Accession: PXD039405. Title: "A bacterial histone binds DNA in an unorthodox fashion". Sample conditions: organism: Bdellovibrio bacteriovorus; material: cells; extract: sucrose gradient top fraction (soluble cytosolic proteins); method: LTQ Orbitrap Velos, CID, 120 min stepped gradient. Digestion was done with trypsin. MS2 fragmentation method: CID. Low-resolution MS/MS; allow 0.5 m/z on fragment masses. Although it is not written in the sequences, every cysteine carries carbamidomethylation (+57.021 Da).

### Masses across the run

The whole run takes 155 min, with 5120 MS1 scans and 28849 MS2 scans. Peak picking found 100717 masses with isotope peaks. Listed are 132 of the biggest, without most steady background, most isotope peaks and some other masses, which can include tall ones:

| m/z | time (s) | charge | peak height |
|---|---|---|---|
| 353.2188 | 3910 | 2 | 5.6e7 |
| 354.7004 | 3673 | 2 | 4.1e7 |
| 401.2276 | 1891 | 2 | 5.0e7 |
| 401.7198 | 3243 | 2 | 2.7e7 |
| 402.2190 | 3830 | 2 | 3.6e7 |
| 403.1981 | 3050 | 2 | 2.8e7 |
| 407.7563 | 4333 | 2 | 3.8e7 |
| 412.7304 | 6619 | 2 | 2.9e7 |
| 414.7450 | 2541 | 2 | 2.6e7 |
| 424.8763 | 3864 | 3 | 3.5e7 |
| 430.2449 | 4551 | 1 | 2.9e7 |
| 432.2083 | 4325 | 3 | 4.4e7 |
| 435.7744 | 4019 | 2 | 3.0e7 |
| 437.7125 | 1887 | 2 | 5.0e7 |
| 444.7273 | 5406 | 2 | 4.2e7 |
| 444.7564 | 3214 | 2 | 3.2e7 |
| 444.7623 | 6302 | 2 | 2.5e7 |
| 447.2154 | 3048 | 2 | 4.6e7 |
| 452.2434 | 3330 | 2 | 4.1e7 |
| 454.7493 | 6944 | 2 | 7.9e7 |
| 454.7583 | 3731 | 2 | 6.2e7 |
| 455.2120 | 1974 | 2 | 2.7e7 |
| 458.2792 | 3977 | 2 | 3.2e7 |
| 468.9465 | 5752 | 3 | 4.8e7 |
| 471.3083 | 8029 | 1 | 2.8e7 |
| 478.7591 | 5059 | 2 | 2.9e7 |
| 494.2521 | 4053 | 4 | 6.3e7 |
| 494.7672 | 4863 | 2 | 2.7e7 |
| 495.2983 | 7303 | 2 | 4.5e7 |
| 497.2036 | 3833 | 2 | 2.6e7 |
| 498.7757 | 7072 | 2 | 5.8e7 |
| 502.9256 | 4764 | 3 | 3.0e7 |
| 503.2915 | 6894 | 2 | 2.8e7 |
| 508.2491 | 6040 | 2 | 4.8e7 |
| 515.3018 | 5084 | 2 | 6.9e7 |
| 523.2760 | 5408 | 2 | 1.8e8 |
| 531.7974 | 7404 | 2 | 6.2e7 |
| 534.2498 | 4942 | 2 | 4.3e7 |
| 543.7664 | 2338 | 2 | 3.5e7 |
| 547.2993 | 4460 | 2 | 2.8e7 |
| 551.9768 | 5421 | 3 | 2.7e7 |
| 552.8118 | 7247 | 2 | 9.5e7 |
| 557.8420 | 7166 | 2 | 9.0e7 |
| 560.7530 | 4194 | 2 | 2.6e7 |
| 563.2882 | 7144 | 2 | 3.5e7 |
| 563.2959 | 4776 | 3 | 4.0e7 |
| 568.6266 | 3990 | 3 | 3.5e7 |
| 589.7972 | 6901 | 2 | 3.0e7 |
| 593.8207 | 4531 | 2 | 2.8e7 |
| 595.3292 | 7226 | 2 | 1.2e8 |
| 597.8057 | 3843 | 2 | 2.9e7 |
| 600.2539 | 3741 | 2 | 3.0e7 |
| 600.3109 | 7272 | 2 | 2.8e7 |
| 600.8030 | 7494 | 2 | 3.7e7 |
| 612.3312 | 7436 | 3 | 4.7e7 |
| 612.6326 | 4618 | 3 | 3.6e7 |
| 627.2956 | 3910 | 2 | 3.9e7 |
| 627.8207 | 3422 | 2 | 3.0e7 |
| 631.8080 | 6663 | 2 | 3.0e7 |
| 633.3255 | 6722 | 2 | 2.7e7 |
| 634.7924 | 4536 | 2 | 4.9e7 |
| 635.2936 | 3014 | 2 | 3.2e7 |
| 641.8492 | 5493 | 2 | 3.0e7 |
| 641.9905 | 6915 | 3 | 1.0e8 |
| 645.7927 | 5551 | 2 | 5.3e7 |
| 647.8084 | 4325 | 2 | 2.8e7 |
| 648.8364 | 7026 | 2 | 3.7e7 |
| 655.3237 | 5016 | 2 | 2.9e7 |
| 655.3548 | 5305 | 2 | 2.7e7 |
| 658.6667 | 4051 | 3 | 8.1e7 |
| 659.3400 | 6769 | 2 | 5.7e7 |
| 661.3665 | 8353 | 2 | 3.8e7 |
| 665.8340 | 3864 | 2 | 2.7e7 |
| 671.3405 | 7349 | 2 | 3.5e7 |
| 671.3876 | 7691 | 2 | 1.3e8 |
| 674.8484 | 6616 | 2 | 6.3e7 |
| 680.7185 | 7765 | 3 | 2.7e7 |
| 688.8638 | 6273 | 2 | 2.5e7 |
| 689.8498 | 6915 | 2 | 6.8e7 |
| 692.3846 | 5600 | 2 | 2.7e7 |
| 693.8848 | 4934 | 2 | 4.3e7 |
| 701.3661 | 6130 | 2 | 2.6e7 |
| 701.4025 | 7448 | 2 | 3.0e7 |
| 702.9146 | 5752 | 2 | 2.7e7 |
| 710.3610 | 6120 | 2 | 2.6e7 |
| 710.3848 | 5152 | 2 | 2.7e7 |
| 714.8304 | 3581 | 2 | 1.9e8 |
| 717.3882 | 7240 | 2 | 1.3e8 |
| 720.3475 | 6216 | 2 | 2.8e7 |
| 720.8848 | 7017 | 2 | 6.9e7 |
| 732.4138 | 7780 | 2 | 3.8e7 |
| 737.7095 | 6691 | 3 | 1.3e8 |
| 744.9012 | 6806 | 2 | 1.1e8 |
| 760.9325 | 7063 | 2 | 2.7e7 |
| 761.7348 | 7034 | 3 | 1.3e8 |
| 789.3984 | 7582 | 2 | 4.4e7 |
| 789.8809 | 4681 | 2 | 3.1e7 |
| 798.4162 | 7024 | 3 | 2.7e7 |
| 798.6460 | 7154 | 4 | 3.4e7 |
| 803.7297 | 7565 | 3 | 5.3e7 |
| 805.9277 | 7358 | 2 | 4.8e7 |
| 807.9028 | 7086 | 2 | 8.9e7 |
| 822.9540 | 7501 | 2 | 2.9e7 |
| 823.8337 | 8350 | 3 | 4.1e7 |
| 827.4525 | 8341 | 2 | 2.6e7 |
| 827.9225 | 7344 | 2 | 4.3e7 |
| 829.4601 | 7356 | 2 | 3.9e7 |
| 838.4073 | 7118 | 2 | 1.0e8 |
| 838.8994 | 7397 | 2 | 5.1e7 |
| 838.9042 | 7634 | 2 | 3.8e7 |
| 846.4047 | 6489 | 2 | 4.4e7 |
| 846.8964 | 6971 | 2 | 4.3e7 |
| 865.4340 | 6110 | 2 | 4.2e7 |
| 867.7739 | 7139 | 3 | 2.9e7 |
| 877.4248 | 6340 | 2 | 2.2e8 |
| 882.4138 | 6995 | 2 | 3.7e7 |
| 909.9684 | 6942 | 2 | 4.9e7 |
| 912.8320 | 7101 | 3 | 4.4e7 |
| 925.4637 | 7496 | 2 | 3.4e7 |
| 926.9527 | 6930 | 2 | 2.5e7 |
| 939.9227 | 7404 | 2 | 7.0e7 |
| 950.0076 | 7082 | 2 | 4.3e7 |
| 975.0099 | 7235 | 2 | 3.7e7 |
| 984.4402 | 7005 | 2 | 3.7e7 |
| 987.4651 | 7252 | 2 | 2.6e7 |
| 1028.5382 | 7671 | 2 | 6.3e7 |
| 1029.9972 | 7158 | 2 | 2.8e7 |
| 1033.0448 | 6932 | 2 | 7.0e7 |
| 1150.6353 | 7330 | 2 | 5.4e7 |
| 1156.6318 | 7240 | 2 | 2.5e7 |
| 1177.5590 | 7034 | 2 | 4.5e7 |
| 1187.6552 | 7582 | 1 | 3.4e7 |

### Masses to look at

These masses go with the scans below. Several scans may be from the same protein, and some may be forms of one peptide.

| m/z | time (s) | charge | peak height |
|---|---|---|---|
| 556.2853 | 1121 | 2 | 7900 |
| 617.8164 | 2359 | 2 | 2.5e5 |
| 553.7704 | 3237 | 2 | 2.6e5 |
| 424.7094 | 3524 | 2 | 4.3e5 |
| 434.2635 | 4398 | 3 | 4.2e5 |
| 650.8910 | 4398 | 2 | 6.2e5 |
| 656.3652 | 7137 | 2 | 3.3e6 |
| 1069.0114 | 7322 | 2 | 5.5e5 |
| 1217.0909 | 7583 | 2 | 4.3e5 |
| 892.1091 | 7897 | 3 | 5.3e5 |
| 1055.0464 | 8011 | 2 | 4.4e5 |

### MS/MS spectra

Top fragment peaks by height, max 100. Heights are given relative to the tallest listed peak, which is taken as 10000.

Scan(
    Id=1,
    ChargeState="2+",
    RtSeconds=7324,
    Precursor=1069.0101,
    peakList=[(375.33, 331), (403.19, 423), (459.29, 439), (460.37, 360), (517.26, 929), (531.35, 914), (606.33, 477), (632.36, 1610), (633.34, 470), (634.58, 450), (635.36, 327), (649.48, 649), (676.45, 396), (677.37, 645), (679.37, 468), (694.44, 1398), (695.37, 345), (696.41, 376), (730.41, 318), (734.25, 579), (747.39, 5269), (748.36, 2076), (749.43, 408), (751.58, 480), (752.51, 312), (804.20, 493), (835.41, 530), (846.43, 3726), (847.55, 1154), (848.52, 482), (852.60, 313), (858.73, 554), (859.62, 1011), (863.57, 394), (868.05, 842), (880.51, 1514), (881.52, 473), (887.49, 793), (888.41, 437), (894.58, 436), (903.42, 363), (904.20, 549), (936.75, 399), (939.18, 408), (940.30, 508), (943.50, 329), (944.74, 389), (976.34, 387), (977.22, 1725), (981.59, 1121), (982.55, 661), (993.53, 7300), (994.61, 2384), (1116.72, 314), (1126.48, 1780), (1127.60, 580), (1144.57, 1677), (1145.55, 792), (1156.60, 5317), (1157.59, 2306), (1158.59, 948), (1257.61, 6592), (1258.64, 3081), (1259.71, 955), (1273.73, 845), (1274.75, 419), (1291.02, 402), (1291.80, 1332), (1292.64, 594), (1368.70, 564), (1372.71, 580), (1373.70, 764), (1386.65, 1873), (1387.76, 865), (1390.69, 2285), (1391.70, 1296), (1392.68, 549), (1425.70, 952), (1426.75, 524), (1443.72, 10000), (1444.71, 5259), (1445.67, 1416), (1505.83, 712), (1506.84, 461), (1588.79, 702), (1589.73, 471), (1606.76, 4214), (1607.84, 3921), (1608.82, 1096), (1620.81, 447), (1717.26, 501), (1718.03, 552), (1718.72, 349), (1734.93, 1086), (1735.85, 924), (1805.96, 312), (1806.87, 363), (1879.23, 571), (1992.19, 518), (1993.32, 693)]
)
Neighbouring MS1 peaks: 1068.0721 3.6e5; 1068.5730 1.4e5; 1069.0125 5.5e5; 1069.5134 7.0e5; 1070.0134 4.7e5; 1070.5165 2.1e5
Candidate sequences:
1. LAFAQYGETYFVDDQEIK: near certain
Protein: Multifunctional fusion protein (rsfS, Q6MGS6)
Annotated peaks: a4 375.33 | b4 403.19 | y4 517.26 | b5 531.35 | y5 632.36 | y5+i 633.34 | b6-H2O 676.45 | b6-NH3 677.37 | b6 694.44 | b6+i 695.37 | y6-NH3 730.41 | y6 747.39 | y6+i 748.36 | y7 846.43 | y7+i 847.55 | a8 852.60 | b8-NH3 863.57 | y14(2+) 868.05 | b8 880.51 | b8+i 881.52 | y15(2+) 903.42 | y16(2+) 977.22 | b9 981.59 | b9+i 982.55 | y8 993.53 | y8+i 994.61 | b10-H2O 1126.48 | b10 1144.57 | b10+i 1145.55 | y9 1156.60 | y9+i 1157.59 | y10 1257.61 | y10+i 1258.64 | b11-H2O 1273.73 | b11 1291.80 | b11+i 1292.64 | y11-H2O 1368.70 | b12-H2O 1372.71 | b12-NH3 1373.70 | y11 1386.65 | y11+i 1387.76 | b12 1390.69 | b12+i 1391.70 | y12-H2O 1425.70 | y12 1443.72 | y12+i 1444.71 | b13 1505.83 | b13+i 1506.84 | y13-H2O 1588.79 | y13 1606.76 | y13+i 1607.84 | b14 1620.81 | y14 1734.93 | y14+i 1735.85 | y15 1805.96 | y15+i 1806.87

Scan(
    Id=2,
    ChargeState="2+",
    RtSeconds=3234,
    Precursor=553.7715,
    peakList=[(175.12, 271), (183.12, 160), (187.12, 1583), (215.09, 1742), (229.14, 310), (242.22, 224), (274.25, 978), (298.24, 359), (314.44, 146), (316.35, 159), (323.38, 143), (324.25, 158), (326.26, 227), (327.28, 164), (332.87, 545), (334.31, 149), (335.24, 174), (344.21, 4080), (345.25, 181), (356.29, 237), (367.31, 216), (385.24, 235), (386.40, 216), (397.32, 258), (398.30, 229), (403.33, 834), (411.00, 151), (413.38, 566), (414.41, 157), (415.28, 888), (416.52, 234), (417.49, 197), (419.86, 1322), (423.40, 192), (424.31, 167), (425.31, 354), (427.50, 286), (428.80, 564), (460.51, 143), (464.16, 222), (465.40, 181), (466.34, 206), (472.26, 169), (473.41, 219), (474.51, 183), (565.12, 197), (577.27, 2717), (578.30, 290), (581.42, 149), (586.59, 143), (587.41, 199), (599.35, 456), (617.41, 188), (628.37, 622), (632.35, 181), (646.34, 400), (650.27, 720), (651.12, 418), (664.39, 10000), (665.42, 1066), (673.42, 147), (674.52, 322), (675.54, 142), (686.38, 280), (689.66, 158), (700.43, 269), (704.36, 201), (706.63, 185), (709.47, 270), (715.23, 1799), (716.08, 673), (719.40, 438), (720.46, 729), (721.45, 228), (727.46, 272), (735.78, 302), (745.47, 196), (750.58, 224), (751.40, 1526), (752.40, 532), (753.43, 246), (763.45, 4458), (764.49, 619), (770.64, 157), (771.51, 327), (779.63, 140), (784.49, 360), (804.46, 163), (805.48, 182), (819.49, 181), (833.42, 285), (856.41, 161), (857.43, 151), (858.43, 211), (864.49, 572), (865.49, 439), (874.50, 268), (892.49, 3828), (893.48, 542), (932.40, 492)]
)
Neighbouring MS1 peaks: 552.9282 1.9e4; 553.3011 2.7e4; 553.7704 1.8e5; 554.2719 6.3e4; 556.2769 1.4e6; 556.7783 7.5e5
Candidate sequences:
1. DVEVSSSEVR: near certain
Protein: Multifunctional fusion protein (rsfS, Q6MGS6)
Annotated peaks: y1 175.12 | a2 187.12 | b2 215.09 | y2 274.25 | b3-H2O 326.26 | b3 344.21 | y3-H2O 385.24 | y3 403.33 | a4 415.28 | b4-H2O 425.31 | y5 577.27 | y5+i 578.30 | b6-H2O 599.35 | y6-H2O 646.34 | y6 664.39 | y6+i 665.42 | b7-H2O 686.38 | b7 704.36 | y7 763.45 | y7+i 764.49 | b8 833.42 | y8-H2O 874.50 | y8 892.49 | y8+i 893.48 | b9 932.40

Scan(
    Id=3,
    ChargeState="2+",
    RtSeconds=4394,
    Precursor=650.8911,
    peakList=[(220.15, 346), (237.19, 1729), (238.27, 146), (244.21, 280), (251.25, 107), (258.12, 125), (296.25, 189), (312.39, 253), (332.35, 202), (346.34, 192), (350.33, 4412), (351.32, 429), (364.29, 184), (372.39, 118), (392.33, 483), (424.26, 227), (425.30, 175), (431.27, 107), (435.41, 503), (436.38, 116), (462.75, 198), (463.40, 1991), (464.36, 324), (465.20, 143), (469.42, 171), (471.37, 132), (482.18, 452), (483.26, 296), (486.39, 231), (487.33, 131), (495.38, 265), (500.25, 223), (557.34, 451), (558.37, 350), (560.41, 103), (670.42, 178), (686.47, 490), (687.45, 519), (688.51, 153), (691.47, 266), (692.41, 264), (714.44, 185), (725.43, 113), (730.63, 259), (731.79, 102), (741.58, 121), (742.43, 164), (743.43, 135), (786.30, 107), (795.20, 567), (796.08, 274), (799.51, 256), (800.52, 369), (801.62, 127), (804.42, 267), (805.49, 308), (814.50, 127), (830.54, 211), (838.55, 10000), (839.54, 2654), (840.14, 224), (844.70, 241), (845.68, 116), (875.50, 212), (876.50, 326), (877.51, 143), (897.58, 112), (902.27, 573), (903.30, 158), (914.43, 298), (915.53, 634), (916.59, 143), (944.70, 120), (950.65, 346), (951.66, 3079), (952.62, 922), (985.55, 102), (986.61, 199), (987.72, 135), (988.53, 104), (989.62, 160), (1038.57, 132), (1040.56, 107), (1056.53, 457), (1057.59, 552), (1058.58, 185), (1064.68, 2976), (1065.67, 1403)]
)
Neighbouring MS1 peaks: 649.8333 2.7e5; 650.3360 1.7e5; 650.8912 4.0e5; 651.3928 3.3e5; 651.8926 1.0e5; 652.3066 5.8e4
Candidate sequences:
1. VHIIPAAQNPLK: very likely
Protein: Multifunctional fusion protein (rsfS, Q6MGS6)
Annotated peaks: b2 237.19 | b3-H2O 332.35 | b3 350.33 | b3+i 351.32 | a4 435.41 | b4 463.40 | b4+i 464.36 | b8 830.54 | y8 838.55 | y8+i 839.54 | y9 951.66 | y9+i 952.62 | y10 1064.68 | y10+i 1065.67

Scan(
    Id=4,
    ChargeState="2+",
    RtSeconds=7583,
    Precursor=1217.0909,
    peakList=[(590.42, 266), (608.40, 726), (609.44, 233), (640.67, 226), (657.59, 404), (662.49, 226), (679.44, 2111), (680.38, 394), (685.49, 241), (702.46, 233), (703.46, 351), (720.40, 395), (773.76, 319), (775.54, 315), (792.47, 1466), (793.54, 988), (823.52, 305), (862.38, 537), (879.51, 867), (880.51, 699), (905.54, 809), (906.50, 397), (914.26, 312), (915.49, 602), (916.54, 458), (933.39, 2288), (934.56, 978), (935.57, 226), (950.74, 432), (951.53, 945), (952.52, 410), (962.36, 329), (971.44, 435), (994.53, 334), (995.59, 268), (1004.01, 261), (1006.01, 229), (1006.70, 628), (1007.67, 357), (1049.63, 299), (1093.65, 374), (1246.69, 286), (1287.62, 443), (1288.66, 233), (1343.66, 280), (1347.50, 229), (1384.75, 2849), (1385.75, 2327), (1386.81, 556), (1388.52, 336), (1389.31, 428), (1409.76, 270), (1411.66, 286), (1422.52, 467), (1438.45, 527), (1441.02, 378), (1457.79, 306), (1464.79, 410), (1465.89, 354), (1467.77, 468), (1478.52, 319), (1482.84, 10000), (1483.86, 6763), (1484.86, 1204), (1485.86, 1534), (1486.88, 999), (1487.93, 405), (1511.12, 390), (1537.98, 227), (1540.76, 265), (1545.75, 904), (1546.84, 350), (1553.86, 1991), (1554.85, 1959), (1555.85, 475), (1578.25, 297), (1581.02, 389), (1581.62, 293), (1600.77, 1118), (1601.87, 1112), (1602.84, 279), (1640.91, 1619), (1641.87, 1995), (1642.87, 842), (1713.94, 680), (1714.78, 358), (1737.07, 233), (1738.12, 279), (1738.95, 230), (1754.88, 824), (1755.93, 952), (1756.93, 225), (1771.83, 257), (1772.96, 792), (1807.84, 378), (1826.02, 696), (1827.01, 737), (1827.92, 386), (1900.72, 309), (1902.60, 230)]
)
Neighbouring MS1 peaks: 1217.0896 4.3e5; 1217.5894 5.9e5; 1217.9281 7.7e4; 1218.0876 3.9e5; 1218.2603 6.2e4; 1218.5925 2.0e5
Candidate sequences:
1. GFDLTQMSAPSEYTLIASGTSTR: near certain
Protein: Multifunctional fusion protein (rsfS, Q6MGS6)
Annotated peaks: y6-H2O 590.42 | y6 608.40 | y6+i 609.44 | y7 679.44 | y7+i 680.38 | y8 792.47 | b8-H2O 862.38 | b8 880.51 | y9 905.54 | y9+i 906.50 | b9-H2O 933.39 | b9 951.53 | b9+i 952.52 | y10 1006.70 | y10+i 1007.67 | b12-H2O 1246.69 | y13 1385.75 | y13+i 1386.81 | b13-H2O 1409.76 | y14-H2O 1464.79 | y14 1482.84 | y14+i 1483.86 | y15 1553.86 | y15+i 1554.85 | y16 1640.91 | b15 1641.87 | b15+i 1642.87 | b16 1754.88 | b16+i 1755.93 | b17 1826.02 | b17+i 1827.01

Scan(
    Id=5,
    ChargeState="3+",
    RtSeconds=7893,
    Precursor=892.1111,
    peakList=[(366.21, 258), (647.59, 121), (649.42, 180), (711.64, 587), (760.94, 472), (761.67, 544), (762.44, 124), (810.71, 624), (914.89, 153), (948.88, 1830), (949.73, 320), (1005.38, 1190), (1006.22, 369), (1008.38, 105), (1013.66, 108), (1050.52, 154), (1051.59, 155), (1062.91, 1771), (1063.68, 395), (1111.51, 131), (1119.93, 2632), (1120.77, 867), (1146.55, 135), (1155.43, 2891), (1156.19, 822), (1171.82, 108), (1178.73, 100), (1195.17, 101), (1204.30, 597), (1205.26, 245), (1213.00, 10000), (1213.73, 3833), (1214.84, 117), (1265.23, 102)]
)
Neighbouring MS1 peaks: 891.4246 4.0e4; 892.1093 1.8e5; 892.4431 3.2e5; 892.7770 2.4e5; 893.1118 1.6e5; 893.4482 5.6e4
Candidate sequences:
1. SYDANDLYLVVGADKFEELAQWK: near certain
Protein: Multifunctional fusion protein (rsfS, Q6MGS6)
Annotated peaks: b3 366.21 | y12(2+) 711.64 | y13(2+) 760.94 | y14(2+) 810.71 | y16(2+) 948.88 | y17(2+) 1005.38 | y18(2+) or b19-H2O(2+) 1062.91 | y19(2+) 1119.93 | y20(2+) 1155.43 | y21(2+) 1213.00

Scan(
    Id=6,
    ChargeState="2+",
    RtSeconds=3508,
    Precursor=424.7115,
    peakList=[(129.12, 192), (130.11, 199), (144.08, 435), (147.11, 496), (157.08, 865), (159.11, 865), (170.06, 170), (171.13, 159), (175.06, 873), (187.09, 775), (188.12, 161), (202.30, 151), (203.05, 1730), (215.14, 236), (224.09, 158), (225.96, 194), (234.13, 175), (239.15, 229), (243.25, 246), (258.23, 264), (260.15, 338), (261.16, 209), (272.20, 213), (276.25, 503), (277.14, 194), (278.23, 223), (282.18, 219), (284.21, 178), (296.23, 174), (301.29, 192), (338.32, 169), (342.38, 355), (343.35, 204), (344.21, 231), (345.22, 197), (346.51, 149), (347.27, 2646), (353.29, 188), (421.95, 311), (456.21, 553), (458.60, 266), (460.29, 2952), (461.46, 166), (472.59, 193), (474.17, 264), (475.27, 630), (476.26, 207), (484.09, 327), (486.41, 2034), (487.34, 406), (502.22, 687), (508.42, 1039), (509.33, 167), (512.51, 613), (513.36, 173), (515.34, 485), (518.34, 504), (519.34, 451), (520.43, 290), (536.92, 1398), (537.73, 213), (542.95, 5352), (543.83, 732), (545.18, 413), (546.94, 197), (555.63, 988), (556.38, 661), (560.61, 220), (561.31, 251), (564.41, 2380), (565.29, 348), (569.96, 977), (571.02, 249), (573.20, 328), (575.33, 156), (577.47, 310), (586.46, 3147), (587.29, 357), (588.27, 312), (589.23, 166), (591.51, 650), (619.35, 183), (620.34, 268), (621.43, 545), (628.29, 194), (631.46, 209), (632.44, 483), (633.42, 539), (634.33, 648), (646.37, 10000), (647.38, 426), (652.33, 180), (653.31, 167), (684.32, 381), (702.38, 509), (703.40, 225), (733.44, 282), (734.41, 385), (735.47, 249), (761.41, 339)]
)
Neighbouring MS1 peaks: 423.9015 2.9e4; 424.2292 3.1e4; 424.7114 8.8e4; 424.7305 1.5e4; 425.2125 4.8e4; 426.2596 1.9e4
Candidate sequences:
1. SDWIAEK: very likely
Protein: HemG protein (hemG, Q6MHT4)
Annotated peaks: y1 147.11 | immonium W 159.11 | a2 175.06 | b2 203.05 | y2 276.25 | y3 347.27 | y4 460.29 | y4+i 461.46 | b4 502.22 | b5 573.20 | y5 646.37 | y5+i 647.38 | b6-H2O 684.32 | b6 702.38 | b6+i 703.40 | y6 761.41

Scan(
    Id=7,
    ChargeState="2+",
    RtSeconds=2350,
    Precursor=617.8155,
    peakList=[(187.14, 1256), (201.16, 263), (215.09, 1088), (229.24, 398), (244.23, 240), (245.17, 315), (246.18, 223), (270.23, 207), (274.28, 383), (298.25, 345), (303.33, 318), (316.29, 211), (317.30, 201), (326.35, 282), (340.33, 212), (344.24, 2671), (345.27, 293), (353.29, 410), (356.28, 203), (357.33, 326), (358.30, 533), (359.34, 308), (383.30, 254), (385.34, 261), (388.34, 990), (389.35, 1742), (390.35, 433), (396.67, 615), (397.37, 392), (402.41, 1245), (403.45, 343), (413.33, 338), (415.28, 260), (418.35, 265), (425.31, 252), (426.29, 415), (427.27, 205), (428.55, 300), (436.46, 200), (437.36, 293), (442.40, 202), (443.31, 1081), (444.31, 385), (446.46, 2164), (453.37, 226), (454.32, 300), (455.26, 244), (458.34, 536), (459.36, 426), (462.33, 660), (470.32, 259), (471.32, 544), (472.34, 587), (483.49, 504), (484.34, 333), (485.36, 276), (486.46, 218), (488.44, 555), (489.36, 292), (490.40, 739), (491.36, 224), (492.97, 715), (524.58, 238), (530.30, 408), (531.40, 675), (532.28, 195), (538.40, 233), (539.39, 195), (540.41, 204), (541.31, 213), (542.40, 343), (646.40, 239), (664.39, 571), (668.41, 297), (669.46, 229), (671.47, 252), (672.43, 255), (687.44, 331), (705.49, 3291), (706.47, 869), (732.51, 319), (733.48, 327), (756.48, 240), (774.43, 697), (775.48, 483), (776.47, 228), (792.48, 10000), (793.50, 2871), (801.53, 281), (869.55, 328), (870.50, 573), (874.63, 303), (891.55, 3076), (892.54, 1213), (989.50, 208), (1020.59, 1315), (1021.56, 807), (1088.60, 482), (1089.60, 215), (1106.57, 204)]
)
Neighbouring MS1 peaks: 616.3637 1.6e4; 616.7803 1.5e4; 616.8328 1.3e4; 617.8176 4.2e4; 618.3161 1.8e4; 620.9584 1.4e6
Compared with scan 2, this peptide measures about 128.09 Da heavier. Recurring here: that scan's b2 and b3. Moved by the same mass: scan 2's y1 to 303.33 (y2 here), y2 to 402.41 (y3 here), y3 to 531.40 (y4 here), y5 to 705.49 (y6 here), y6 to 792.48 (y7 here).
Candidate sequences:
1. DVEVSSSEVRK: near certain
Protein: Multifunctional fusion protein (rsfS, Q6MGS6)
Annotated peaks: a2 187.14 | b2 215.09 | y2 303.33 | a3 316.29 | b3 344.24 | y3-NH3 385.34 | y3 402.41 | y3+i 403.45 | a4 415.28 | b4-H2O 425.31 | b4 443.31 | b4+i 444.31 | y8(2+) 446.46 | b5 530.30 | y4 531.40 | y4+i 532.28 | y6-H2O 687.44 | y6 705.49 | y6+i 706.47 | y7-H2O 774.43 | y7 792.48 | y7+i 793.50 | y8 891.55 | y8+i 892.54 | y9 1020.59 | y9+i 1021.56 | b10 1088.60 | b10+i 1089.60

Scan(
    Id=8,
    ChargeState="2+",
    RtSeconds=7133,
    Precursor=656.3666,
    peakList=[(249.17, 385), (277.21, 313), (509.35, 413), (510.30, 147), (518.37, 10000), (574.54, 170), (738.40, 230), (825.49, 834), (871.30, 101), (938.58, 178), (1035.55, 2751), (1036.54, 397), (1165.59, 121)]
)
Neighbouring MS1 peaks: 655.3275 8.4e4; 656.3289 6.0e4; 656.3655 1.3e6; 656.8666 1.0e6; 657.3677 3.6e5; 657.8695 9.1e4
Candidate sequences:
1. YLPLSVESYIK: near certain
Protein: Multifunctional fusion protein (rsfS, Q6MGS6)
Annotated peaks: a2 249.17 | b2 277.21 | y9-H2O(2+) 509.35 | y4 510.30 | y9(2+) 518.37 | y6 738.40 | y7 825.49 | y8 938.58 | y9 1035.55 | y9+i 1036.54 | b10 1165.59

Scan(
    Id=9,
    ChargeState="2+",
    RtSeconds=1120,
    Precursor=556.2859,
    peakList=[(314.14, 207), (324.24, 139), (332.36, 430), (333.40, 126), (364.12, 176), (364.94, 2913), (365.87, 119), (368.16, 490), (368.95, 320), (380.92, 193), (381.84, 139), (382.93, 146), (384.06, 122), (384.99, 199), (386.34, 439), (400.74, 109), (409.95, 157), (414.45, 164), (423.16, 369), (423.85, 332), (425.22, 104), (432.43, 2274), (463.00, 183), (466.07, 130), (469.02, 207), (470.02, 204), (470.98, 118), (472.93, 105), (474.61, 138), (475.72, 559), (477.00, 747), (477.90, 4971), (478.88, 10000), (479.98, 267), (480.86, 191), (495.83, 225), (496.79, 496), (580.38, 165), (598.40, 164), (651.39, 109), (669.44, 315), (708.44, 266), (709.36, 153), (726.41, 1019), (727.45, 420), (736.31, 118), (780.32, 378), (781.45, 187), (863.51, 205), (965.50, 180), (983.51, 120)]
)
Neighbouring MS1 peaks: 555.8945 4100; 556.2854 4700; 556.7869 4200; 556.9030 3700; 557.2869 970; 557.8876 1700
Candidate sequences: unidentified

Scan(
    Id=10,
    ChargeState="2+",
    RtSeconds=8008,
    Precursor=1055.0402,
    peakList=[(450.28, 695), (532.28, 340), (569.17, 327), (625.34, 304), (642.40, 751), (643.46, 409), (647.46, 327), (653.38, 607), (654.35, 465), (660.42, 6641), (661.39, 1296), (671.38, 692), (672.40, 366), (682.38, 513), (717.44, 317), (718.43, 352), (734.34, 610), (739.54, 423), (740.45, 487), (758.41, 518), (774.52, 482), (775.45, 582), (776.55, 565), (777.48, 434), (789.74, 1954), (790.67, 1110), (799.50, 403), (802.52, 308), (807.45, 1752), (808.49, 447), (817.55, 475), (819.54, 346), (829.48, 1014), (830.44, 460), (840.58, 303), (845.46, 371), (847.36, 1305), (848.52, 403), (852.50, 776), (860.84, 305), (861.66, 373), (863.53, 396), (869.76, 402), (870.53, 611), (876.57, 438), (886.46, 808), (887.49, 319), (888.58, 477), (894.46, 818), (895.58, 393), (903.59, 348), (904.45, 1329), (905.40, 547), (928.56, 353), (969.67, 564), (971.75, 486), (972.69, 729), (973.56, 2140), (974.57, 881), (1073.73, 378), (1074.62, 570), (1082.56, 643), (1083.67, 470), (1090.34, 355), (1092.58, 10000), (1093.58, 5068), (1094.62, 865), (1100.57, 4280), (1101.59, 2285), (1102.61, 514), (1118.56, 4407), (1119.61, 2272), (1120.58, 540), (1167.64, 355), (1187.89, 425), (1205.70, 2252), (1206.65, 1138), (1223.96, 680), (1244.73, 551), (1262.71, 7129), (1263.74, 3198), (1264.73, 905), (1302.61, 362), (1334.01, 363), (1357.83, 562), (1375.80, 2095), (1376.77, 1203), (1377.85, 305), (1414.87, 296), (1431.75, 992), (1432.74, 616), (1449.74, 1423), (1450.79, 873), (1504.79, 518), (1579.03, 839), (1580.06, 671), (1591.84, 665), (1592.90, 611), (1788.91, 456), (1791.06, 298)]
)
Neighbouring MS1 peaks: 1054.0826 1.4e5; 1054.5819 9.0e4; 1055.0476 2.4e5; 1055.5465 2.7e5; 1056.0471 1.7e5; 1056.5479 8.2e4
Candidate sequences:
1. AEGLFSELGLTPSFPLESSK: near certain
Protein: HemG protein (hemG, Q6MHT4)
Annotated peaks: y4 450.28 | y6-H2O 642.40 | y6-H2O+i 643.46 | y6 660.42 | y6+i 661.39 | b7 734.34 | y7 807.45 | y7+i 808.49 | a8 819.54 | b8-H2O 829.48 | b8 847.36 | b8+i 848.52 | b9-H2O 886.46 | b9-H2O+i 887.49 | y8 894.46 | y8+i 895.58 | b9 904.45 | b9+i 905.40 | y9-H2O 973.56 | y9-H2O+i 974.57 | y10-H2O 1074.62 | y10 1092.58 | y10+i 1093.58 | b11-H2O 1100.57 | b11-H2O+i 1101.59 | b11 1118.56 | b11+i 1119.61 | y11 1205.70 | y11+i 1206.65 | y12-H2O 1244.73 | y12 1262.71 | y12+i 1263.74 | b13 1302.61 | y13-H2O 1357.83 | y13 1375.80 | y13+i 1376.77 | b14-H2O 1431.75 | b14-H2O+i 1432.74 | b14 1449.74 | b14+i 1450.79 | y14 1504.79 | y15 1591.84 | y15+i 1592.90 | b17 1788.91

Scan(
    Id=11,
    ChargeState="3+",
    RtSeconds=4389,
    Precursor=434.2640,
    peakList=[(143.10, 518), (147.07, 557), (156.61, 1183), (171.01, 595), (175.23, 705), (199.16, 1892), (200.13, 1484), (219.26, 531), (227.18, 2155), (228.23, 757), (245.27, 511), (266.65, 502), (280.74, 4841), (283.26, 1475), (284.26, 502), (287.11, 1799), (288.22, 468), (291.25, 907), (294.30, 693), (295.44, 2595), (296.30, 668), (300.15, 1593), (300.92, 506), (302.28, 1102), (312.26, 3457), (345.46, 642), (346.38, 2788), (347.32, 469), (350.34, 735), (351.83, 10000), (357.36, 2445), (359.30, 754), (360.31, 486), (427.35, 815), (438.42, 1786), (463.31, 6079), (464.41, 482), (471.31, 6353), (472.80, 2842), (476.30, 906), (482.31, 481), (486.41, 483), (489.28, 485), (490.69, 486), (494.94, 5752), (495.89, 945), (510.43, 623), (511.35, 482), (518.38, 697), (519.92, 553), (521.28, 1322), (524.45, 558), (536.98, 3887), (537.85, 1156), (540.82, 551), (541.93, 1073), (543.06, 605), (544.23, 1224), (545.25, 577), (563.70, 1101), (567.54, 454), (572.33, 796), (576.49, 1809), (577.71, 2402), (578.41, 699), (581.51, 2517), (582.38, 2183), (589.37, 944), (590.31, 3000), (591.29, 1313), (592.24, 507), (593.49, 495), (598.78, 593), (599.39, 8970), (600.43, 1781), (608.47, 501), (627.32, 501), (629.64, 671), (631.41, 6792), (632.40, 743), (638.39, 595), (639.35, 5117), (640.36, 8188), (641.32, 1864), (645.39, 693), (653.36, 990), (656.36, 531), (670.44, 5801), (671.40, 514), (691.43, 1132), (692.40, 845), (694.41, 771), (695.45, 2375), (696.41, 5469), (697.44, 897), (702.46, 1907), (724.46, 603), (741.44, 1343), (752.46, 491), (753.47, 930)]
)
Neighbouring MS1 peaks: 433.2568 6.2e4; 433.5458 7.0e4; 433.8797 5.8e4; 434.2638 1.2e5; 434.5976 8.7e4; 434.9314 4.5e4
Candidate sequences:
1. VHIIPAAQNPLK: near certain
Protein: Multifunctional fusion protein (rsfS, Q6MGS6)
Annotated peaks: y1 147.07 | b5(2+) 280.74 | b3 350.34 | b7(2+) 351.83 | y3 357.36 | b4 463.31 | b4+i 464.41 | y4 471.31 | b9(2+) 472.80 | y9(2+) 476.30 | b10(2+) 521.28 | y5 599.39 | y5+i 600.43 | b6 631.41 | b6+i 632.40 | y6-NH3 653.36 | y6 670.44 | y6+i 671.40 | b7 702.46 | y7 741.44

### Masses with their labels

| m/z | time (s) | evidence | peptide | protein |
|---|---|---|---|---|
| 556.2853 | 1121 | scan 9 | not assigned | - |
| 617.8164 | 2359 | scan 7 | DVEVSSSEVRK | rsfS |
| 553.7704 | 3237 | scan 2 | DVEVSSSEVR | rsfS |
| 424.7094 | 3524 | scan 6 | SDWIAEK | hemG |
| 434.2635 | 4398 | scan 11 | VHIIPAAQNPLK | rsfS |
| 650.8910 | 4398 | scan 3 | VHIIPAAQNPLK | rsfS |
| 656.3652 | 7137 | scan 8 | YLPLSVESYIK | rsfS |
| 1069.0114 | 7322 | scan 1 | LAFAQYGETYFVDDQEIK | rsfS |
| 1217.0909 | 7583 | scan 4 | GFDLTQMSAPSEYTLIASGTSTR | rsfS |
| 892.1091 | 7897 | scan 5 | SYDANDLYLVVGADKFEELAQWK | rsfS |
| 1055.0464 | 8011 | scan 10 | AEGLFSELGLTPSFPLESSK | hemG |

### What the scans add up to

- Scans 1, 2, 3, 4, 5, 7, 8 and 11: 7 peptides of Multifunctional fusion protein (rsfS, Q6MGS6). These scans cover residues 33-44, 61-78, 95-117, 176-186, 197-207 and 243-265 of its 342 residues.
- Scans 6 and 10: 2 peptides of HemG protein (hemG, Q6MHT4). These scans cover residues 63-82 and 393-399 of its 405 residues.